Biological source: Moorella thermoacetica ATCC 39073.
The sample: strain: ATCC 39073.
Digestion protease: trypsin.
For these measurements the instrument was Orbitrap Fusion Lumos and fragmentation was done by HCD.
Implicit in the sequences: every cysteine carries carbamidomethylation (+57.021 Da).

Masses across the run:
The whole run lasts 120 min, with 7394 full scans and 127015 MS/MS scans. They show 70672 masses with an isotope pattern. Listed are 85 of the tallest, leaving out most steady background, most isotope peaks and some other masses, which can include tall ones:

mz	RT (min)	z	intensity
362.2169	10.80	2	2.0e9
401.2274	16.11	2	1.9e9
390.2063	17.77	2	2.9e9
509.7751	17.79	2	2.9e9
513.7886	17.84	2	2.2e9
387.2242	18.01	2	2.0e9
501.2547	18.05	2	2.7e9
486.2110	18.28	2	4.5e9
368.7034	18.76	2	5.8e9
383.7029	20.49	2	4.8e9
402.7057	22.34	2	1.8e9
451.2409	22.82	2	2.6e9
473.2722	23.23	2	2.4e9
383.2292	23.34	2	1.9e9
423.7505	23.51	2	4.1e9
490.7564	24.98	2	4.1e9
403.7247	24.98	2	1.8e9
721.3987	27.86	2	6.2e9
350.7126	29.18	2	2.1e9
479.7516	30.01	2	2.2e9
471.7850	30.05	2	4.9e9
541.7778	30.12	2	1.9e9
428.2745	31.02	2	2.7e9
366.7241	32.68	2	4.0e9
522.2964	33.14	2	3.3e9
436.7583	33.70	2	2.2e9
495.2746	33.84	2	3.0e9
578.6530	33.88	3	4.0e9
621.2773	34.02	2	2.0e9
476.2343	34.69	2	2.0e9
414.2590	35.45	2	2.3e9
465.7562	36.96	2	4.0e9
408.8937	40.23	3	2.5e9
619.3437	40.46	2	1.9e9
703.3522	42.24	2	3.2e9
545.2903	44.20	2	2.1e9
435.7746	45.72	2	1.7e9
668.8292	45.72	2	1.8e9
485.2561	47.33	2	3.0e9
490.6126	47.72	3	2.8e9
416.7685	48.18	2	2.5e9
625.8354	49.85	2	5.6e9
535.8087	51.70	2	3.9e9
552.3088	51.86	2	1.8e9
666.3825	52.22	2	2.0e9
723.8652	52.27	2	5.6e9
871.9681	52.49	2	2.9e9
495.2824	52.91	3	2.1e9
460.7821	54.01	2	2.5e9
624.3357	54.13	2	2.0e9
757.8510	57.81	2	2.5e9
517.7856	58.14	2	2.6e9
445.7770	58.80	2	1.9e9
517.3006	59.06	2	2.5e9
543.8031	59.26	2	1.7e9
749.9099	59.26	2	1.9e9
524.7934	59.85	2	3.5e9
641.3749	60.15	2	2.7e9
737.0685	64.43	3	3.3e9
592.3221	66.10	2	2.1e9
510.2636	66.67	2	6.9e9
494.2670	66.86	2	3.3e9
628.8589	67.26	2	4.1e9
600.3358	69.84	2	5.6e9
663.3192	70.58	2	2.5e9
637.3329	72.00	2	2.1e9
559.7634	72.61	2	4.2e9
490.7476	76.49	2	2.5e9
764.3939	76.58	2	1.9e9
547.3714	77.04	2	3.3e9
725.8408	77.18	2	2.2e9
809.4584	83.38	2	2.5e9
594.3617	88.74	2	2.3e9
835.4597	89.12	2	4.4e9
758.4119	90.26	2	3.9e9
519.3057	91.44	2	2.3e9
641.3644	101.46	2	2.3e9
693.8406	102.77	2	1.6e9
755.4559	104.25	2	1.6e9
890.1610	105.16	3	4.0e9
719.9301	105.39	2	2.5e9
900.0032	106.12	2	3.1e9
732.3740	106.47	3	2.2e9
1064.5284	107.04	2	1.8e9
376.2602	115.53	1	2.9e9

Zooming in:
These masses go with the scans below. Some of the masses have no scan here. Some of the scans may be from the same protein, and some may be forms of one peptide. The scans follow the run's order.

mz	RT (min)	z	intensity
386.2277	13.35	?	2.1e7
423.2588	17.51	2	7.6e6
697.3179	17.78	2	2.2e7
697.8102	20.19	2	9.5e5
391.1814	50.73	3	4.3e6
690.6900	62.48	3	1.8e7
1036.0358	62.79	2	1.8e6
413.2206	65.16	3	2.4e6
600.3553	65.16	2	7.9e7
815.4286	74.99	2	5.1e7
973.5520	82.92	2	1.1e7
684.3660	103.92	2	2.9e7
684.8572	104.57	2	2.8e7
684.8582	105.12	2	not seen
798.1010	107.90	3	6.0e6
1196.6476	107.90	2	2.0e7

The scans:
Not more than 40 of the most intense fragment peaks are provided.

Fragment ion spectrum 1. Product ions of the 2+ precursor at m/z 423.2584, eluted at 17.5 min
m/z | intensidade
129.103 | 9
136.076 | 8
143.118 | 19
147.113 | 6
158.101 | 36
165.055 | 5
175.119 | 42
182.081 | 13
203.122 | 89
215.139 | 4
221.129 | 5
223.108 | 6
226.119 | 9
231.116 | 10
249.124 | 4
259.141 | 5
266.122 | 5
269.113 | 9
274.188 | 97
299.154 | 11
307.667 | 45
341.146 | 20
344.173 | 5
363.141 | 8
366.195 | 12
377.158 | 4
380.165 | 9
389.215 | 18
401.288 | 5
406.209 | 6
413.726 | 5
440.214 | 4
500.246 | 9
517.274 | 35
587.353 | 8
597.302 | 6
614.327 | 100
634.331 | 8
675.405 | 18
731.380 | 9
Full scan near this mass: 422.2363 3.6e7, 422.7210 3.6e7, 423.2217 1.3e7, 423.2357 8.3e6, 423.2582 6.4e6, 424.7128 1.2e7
What each peak is:
147.113	y1
675.405	y7
129.103	y1-H2O
143.118	a2
Candidate peptides:
- AVGAVSTIK (low)

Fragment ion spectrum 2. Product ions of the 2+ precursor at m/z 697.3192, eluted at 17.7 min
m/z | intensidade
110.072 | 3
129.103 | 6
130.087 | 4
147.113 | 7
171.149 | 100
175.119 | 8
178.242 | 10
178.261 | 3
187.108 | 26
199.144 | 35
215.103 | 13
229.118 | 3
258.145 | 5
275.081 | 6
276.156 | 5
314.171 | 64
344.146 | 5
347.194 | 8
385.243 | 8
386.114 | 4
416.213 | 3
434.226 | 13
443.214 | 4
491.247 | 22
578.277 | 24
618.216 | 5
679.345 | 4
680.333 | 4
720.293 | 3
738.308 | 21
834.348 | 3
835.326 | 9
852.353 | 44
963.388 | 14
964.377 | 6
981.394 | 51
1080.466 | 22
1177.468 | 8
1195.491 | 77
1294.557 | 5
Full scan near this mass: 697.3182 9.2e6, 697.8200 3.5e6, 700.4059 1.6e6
What each peak is:
147.113	y1
276.156	y2
347.194	y3
434.226	y4
491.247	y5
578.277	y6
738.308	y7
852.353	y8
981.394	y9
1080.466	y10
1195.491	y11
1294.557	y12
199.144	b2
314.171	b3
129.103	y1-H2O
130.087	y1-NH3
258.145	y2-H2O
416.213	y4-H2O
720.293	y7-H2O
834.348	y8-H2O
835.326	y8-NH3
963.388	y9-H2O
964.377	y9-NH3
171.149	a2
187.108	int(VD-CO)
215.103	int(VD)
229.118	int(VE)
275.081	int(NC)
344.146	int(DVE)
443.214	int(VDVE)
Candidate peptides:
- VVDVENCSGSAEK (high)

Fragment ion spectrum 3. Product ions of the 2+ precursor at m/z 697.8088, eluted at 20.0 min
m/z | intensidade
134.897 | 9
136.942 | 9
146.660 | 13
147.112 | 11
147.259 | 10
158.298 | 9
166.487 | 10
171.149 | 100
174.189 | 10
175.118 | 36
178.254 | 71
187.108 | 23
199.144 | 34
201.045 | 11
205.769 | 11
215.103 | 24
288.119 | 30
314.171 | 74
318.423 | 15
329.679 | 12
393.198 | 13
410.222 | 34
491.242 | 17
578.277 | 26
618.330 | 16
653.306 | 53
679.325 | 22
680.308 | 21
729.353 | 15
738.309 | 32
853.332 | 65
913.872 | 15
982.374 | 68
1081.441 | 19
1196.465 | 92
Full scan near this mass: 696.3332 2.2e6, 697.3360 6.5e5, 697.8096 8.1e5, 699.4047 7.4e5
Compared with scan 2, this peptide measures about 0.98 Da heavier. Shared peaks include that scan's b2, b3, y1, y5, y6 and y7. Moved by the same mass: scan 2's y8 to 853.332, y9 to 982.374, y10 to 1081.441, y11 to 1196.465.
What each peak is:
147.112	y1
491.242	y5
578.277	y6
738.309	y7
853.332	y8
982.374	y9
1081.441	y10
1196.465	y11
199.144	b2
314.171	b3
171.149	a2
187.108	int(VD-CO)
215.103	int(VD)
288.119	int(SAE)
Candidate peptides:
- VVDVEN(deam)CSGSAEK (high)

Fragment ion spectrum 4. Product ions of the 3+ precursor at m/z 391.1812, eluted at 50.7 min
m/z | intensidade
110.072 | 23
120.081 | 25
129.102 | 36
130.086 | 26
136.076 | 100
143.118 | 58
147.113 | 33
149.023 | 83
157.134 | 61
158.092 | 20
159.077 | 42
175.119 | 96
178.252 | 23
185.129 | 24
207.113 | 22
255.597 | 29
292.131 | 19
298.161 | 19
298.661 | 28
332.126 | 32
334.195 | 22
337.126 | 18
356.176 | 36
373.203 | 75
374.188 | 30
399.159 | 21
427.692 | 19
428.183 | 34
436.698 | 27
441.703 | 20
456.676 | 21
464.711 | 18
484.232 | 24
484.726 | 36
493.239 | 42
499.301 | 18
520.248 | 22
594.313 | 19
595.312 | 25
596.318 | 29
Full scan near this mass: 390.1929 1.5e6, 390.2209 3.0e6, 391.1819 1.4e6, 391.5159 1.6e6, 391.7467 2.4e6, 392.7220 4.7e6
What each peak is:
147.113	y1
436.698	y7++
493.239	y8++
129.102	y1-H2O
130.086	y1-NH3
427.692	y7-H2O++
428.183	y7-NH3++
484.232	y8-H2O++
484.726	y8-NH3++
520.248	y9-NH3++
159.077	a2
136.076	imm Y
Candidate peptides:
- DALAEYPNIK + a calcium ion in place of two protons (+37.947 Da) (site open) (very low)

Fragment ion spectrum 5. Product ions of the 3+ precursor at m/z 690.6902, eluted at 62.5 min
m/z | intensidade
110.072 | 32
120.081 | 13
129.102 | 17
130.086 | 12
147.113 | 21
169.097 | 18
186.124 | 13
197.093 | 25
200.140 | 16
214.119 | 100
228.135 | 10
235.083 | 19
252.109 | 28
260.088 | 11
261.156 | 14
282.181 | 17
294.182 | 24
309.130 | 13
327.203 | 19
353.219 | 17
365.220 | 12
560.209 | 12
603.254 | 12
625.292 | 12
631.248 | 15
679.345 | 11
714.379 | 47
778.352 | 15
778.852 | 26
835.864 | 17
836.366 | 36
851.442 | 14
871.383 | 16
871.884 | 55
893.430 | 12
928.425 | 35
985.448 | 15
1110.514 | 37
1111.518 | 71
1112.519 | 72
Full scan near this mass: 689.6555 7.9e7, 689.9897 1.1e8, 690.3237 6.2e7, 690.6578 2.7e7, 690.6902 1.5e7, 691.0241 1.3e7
What each peak is:
147.113	y1
261.156	y3
714.379	y7
851.442	y8
252.109	b2
309.130	b3
893.430	b8
129.102	y1-H2O
130.086	y1-NH3
186.124	y2-H2O
235.083	b2-NH3
228.135	int(IGG)
327.203	int(VVQ)
110.072	imm H
Candidate peptides:
- NHGLWVADVVQHPDQIGGK (fairly high)

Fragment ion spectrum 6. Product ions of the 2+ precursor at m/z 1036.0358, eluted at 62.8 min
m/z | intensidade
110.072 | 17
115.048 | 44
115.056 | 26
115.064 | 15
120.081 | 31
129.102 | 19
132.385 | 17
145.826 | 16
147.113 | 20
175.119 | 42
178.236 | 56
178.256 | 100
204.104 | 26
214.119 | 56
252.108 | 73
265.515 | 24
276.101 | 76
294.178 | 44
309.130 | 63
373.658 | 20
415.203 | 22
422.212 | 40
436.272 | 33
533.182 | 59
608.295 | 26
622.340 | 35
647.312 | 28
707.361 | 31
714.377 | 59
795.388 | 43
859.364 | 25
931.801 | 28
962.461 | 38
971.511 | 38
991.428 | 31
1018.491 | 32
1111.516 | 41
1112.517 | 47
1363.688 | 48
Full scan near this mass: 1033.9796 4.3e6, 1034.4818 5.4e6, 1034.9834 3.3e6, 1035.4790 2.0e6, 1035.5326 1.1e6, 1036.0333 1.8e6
What each peak is:
147.113	y1
714.377	y7
1363.688	y13
252.108	b2
309.130	b3
422.212	b4
608.295	b5
707.361	b6
962.461	b18++
129.102	y1-H2O
110.072	imm H
Candidate peptides:
- NHGLWVADVVQHPDQIGGK via the M+1 peak (fairly high)

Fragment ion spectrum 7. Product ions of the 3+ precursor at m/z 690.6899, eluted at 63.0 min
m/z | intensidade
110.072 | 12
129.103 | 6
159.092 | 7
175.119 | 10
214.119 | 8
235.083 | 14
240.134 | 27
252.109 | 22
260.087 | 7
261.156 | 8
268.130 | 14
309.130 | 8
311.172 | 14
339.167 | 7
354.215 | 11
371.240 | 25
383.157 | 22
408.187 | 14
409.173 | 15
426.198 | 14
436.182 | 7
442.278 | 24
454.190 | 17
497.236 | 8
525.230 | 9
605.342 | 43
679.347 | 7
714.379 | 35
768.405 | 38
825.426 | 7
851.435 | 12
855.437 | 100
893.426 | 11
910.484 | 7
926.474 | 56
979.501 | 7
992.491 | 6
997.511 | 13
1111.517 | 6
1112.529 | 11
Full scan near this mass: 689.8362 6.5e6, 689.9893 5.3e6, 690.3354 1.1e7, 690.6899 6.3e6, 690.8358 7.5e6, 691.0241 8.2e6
Same precursor as scan 5 and at about the same time. Shared peaks include that scan's b2, b3, b8, y3, y7 and y8.
What each peak is:
261.156	y3
714.379	y7
851.435	y8
979.501	y9
252.109	b2
309.130	b3
893.426	b8
992.491	b9
129.103	y1-H2O
235.083	b2-NH3
110.072	imm H
159.092	imm W
Candidate peptides:
- NHGLWVADVVQHPDQIGGK (fairly high)

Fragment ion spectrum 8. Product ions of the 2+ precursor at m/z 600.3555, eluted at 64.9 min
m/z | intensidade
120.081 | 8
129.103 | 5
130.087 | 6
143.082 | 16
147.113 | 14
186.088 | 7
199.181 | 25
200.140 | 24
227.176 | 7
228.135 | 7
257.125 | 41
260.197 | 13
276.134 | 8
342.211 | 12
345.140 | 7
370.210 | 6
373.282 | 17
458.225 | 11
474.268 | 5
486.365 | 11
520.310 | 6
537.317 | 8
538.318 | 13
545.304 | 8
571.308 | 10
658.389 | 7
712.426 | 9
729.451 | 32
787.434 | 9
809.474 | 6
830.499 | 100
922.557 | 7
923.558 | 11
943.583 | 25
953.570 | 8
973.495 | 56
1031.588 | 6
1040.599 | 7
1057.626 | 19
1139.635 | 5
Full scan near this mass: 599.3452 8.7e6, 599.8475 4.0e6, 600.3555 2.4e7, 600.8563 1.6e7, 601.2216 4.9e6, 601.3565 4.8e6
What each peak is:
147.113	y1
260.197	y2
373.282	y3
486.365	y4
729.451	y6
830.499	y7
943.583	y8
1057.626	y9
143.082	b2
257.125	b3
370.210	b4
129.103	y1-H2O
130.087	y1-NH3
712.426	y6-NH3
1040.599	y9-NH3
520.310	y9-H2O++
342.211	a4
186.088	int(AN)
199.181	int(IL-CO)
200.140	int(NL-CO)
227.176	int(IL)
228.135	int(NL)
345.140	int(TQD)
458.225	int(LTQD)
Candidate peptides:
- AANLTQDILLK (high)

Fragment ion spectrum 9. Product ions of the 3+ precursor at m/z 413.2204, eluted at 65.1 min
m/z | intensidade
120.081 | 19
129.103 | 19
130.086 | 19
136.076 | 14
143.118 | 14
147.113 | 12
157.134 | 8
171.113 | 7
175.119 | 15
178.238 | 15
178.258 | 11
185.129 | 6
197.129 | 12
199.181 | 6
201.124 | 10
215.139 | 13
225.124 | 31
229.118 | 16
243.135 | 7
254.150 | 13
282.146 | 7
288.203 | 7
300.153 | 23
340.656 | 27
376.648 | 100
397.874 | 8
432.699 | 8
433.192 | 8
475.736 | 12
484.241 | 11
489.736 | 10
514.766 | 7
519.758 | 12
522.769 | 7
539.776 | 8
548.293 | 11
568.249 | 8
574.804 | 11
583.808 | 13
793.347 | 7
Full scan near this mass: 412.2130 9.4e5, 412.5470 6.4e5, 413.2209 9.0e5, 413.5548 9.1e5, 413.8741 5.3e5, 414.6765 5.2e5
What each peak is:
147.113	y1
548.293	y9++
583.808	y10++
129.103	y1-H2O
130.086	y1-NH3
539.776	y9-NH3++
574.804	y10-H2O++
Candidate peptides:
- AANLTQDILLK + a calcium ion in place of two protons (+37.947 Da) (site open) (low)

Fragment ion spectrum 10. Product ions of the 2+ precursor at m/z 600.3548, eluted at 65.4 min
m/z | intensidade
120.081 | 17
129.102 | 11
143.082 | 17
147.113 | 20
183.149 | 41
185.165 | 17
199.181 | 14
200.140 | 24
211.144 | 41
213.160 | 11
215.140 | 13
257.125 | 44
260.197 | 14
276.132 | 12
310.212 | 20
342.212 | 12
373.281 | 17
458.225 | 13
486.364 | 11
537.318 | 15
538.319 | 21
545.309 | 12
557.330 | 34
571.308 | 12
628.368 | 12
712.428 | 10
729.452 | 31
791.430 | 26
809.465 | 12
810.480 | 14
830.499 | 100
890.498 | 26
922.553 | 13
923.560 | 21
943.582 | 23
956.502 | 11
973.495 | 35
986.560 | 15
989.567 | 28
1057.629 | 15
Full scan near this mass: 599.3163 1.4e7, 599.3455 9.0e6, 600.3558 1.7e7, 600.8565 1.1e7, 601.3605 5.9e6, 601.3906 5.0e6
Same precursor as scan 8. The peaks in common include scan 8's y1, y2, y3, y4, y6, y7, y8 and y9.
What each peak is:
147.113	y1
260.197	y2
373.281	y3
486.364	y4
729.452	y6
830.499	y7
943.582	y8
1057.629	y9
143.082	b2
257.125	b3
129.102	y1-H2O
712.428	y6-NH3
458.225	int(LTQD)
Candidate peptides:
- AANLTQDILLK (high)

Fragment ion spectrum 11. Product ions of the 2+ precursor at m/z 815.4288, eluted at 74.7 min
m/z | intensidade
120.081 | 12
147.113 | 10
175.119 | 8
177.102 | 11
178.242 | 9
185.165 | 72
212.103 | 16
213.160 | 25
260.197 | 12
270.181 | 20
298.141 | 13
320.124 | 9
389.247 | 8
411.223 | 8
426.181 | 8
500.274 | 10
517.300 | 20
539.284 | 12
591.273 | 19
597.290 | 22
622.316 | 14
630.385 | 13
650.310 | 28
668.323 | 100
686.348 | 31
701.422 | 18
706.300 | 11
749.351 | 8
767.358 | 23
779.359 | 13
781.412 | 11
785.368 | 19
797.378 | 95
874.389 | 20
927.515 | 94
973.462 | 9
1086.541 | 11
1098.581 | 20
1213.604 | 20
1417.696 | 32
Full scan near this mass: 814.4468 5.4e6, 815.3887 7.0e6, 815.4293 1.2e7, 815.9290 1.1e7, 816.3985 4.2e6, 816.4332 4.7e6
What each peak is:
147.113	y1
260.197	y2
517.300	y4
630.385	y5
701.422	y6
927.515	y8
1098.581	y10
1213.604	y11
1417.696	y13
213.160	b2
270.181	b3
500.274	y4-NH3
185.165	a2
212.103	int(NP)
298.141	int(PEA)
320.124	int(GFD)
411.223	int(PEAI)
539.284	int(PEAIQ)
668.323	int(PEAIQE)
120.081	imm F
Candidate peptides:
- VIGFDGNPEAIQEIK (high)

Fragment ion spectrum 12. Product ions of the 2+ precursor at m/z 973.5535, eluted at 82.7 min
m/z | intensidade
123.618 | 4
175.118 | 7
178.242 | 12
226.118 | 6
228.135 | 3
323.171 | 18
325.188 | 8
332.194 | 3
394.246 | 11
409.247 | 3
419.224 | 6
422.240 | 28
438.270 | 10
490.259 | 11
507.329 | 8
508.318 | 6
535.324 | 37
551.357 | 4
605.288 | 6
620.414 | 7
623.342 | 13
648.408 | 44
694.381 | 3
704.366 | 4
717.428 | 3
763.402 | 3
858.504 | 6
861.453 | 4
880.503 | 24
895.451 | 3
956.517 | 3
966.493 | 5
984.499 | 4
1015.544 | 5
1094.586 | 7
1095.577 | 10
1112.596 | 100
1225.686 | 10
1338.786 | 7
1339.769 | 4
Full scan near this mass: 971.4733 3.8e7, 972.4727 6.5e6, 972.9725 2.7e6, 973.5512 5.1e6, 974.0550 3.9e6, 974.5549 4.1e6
What each peak is:
332.194	y3
419.224	y4
490.259	y5
605.288	y6
704.366	y7
1015.544	y10
1112.596	y11
1225.686	y12
1338.786	y13
880.503	y17++
1094.586	y11-H2O
1095.577	y11-NH3
226.118	int(PQ)
228.135	int(QV)
323.171	int(PPQ)
325.188	int(PQV)
409.247	int(IPPT)
422.240	int(VPPQ)
438.270	int(PQVL)
535.324	int(PPQVL)
551.357	int(PQVLI)
623.342	int(PPTIVD)
648.408	int(PPQVLI)
Candidate peptides:
- SVPPQVLIPPTIVDASNAK (high)

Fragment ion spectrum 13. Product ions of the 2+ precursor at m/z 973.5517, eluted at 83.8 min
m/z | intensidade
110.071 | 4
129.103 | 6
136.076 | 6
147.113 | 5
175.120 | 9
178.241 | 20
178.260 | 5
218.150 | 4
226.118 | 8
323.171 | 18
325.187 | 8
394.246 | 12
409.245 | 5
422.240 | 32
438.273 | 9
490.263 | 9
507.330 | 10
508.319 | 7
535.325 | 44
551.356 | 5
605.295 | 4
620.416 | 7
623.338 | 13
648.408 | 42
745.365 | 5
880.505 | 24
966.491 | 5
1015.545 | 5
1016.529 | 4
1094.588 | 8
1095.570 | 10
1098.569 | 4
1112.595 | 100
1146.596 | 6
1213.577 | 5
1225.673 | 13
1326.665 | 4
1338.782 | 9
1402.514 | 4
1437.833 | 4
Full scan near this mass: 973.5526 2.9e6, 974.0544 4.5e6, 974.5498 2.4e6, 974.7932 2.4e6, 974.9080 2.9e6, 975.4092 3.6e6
The same precursor as scan 12. Shared peaks include that scan's y5, y6, y10, y11, y12 and y17++.
What each peak is:
147.113	y1
218.150	y2
490.263	y5
605.295	y6
1015.545	y10
1112.595	y11
1225.673	y12
1437.833	y14
880.505	y17++
129.103	y1-H2O
1094.588	y11-H2O
1095.570	y11-NH3
323.171	int(PPQ)
325.187	int(PQV)
409.245	int(IPPT)
422.240	int(VPPQ)
438.273	int(PQVL)
535.325	int(PPQVL)
551.356	int(PQVLI)
623.338	int(PPTIVD)
648.408	int(PPQVLI)
Candidate peptides:
- SVPPQVLIPPTIVDASNAK (high)

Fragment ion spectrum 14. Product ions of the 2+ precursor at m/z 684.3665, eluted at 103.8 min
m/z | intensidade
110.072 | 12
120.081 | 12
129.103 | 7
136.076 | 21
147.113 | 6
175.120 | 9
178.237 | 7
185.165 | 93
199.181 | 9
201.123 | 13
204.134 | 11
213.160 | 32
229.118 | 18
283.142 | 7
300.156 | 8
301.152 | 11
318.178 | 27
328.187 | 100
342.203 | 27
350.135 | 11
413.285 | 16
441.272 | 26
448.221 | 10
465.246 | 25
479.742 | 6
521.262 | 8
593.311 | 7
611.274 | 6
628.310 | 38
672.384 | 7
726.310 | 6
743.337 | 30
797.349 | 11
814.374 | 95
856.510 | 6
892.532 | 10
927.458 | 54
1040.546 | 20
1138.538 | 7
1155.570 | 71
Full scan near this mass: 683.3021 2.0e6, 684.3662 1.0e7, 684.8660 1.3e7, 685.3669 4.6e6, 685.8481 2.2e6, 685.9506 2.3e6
What each peak is:
147.113	y1
204.134	y2
318.178	y3
465.246	y4
628.310	y5
743.337	y6
814.374	y7
927.458	y8
1040.546	y9
1155.570	y10
213.160	b2
328.187	b3
441.272	b4
129.103	y1-H2O
301.152	y3-NH3
448.221	y4-NH3
726.310	y6-NH3
797.349	y7-NH3
1138.538	y10-NH3
185.165	a2
201.123	int(ID-CO)
229.118	int(ID)
300.156	int(IAD)
342.203	int(IDL)
350.135	int(ADY)
120.081	imm F
136.076	imm Y
Candidate peptides:
- VIDLIADYFNGK (high)

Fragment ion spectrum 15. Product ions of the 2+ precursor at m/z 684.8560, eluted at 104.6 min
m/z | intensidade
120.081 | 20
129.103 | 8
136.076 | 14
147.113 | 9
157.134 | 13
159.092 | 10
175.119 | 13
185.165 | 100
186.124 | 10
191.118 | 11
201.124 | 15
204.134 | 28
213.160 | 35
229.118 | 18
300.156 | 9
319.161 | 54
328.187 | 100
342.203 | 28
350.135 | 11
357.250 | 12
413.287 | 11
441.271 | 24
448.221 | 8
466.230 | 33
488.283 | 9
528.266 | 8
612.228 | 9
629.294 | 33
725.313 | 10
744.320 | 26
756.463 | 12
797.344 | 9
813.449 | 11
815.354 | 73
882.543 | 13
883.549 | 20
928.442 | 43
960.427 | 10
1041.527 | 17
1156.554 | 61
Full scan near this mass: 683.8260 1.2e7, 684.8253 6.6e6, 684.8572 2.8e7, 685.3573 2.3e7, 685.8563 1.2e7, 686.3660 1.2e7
Against scan 14, the neutral mass is about 0.98 Da heavier. The peaks in common include that scan's b2, b3, b4, y1 and y2. Moved by the same mass: that scan's y3 to 319.161, y4 to 466.230, y5 to 629.294, y6 to 744.320, y7 to 815.354.
What each peak is:
147.113	y1
204.134	y2
319.161	y3
466.230	y4
629.294	y5
744.320	y6
815.354	y7
928.442	y8
1041.527	y9
1156.554	y10
213.160	b2
328.187	b3
441.271	b4
129.103	y1-H2O
186.124	y2-H2O
448.221	y4-H2O
797.344	y7-H2O
185.165	a2
201.124	int(ID-CO)
229.118	int(ID)
300.156	int(IAD)
342.203	int(IDL)
350.135	int(ADY)
120.081	imm F
136.076	imm Y
Candidate peptides:
- VIDLIADYFN(deam)GK (high)

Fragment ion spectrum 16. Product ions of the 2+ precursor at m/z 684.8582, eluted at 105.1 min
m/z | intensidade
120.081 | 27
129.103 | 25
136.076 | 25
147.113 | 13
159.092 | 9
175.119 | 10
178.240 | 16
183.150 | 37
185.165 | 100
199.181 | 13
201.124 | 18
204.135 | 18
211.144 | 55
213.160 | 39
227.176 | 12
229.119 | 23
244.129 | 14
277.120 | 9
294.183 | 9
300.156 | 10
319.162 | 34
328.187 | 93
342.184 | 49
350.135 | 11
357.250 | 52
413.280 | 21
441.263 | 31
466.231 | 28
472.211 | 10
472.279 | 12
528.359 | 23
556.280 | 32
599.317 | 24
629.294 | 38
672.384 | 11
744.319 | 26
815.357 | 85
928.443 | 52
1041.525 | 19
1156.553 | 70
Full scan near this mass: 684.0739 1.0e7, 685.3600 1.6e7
The same precursor as scan 15. The peaks in common include that scan's y3, y4, y5, y6, y7, y8, y9 and y10.
What each peak is:
147.113	y1
204.135	y2
319.162	y3
466.231	y4
629.294	y5
744.319	y6
815.357	y7
928.443	y8
1041.525	y9
1156.553	y10
213.160	b2
328.187	b3
129.103	y1-H2O
185.165	a2
199.181	int(LI-CO)
201.124	int(ID-CO)
227.176	int(LI)
229.119	int(ID)
300.156	int(IAD)
350.135	int(ADY)
120.081	imm F
136.076	imm Y
Candidate peptides:
- VIDLIADYFN(deam)GK (high)

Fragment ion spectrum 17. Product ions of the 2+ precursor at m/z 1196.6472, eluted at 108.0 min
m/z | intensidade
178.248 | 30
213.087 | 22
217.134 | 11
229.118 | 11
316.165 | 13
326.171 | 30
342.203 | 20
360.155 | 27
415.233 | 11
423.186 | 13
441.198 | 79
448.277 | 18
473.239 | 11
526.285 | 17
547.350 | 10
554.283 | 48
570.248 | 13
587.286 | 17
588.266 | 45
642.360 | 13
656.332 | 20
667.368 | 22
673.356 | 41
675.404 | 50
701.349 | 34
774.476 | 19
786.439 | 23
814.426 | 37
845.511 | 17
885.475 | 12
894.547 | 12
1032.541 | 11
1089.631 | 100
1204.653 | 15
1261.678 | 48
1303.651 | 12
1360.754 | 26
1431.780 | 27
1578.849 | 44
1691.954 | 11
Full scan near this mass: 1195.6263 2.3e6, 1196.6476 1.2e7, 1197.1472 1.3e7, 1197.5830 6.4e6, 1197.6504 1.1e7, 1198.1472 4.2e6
What each peak is:
448.277	y4
547.350	y5
675.404	y7
774.476	y8
845.511	y9
1089.631	y11
1204.653	y12
1261.678	y13
1360.754	y14
1431.780	y15
1578.849	y16
1691.954	y17
360.155	b3
473.239	b4
588.266	b5
701.349	b6
814.426	b7
1032.541	b9
1303.651	b12
570.248	b5-H2O
217.134	a2
673.356	a6
786.439	a7
213.087	int(PD)
229.118	int(DL)
316.165	int(PFA)
326.171	int(PDL)
342.203	int(LDL)
415.233	int(PFAV)
441.198	int(PDLD)
554.283	int(PDLDL)
667.368	int(PDLDLI)
Candidate peptides:
- FPDLDLIFAVGDPFAVGAVSTIK (high)

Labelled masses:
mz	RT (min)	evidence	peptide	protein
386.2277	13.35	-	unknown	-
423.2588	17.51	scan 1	AVGAVSTIK (only a guess)	Monosaccharide ABC transporter substrate-binding protein, CUT2 family (Q2RKU7), if the peptide is right
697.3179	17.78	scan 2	VVDVENCSGSAEK	Monosaccharide ABC transporter substrate-binding protein, CUT2 family (Q2RKU7)
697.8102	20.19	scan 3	VVDVEN(deam)CSGSAEK	Monosaccharide ABC transporter substrate-binding protein, CUT2 family (Q2RKU7)
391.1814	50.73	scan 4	DALAEYPNIK plus a calcium ion in place of two protons (+37.947 Da), site not determined (only a guess)	Monosaccharide ABC transporter substrate-binding protein, CUT2 family (Q2RKU7), if the peptide is right
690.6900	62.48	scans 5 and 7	NHGLWVADVVQHPDQIGGK	Monosaccharide ABC transporter substrate-binding protein, CUT2 family (Q2RKU7)
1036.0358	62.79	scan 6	NHGLWVADVVQHPDQIGGK via the M+1 peak	Monosaccharide ABC transporter substrate-binding protein, CUT2 family (Q2RKU7)
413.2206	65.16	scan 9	AANLTQDILLK + a calcium ion in place of two protons (+37.947 Da) (site open) (only a guess)	Monosaccharide ABC transporter substrate-binding protein, CUT2 family (Q2RKU7), if the peptide is right
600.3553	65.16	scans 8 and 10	AANLTQDILLK	Monosaccharide ABC transporter substrate-binding protein, CUT2 family (Q2RKU7)
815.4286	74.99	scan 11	VIGFDGNPEAIQEIK	Monosaccharide ABC transporter substrate-binding protein, CUT2 family (Q2RKU7)
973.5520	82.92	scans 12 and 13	SVPPQVLIPPTIVDASNAK	Monosaccharide ABC transporter substrate-binding protein, CUT2 family (Q2RKU7)
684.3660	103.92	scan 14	VIDLIADYFNGK	Monosaccharide ABC transporter substrate-binding protein, CUT2 family (Q2RKU7)
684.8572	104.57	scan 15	VIDLIADYFN(deam)GK	Monosaccharide ABC transporter substrate-binding protein, CUT2 family (Q2RKU7)
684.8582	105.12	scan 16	VIDLIADYFN(deam)GK	Monosaccharide ABC transporter substrate-binding protein, CUT2 family (Q2RKU7)
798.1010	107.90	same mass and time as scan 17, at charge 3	FPDLDLIFAVGDPFAVGAVSTIK	Monosaccharide ABC transporter substrate-binding protein, CUT2 family (Q2RKU7)
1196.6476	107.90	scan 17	FPDLDLIFAVGDPFAVGAVSTIK	Monosaccharide ABC transporter substrate-binding protein, CUT2 family (Q2RKU7)

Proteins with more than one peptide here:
- Scans 2, 3, 5, 6, 7, 8, 10, 11, 12, 13, 14, 15, 16 and 17: 7 peptides of Monosaccharide ABC transporter substrate-binding protein, CUT2 family (Moth_0612, Q2RKU7). These scans cover residues 208-254 and 262-326 of its 326 residues. Scans 1, 4 and 9 may belong here too.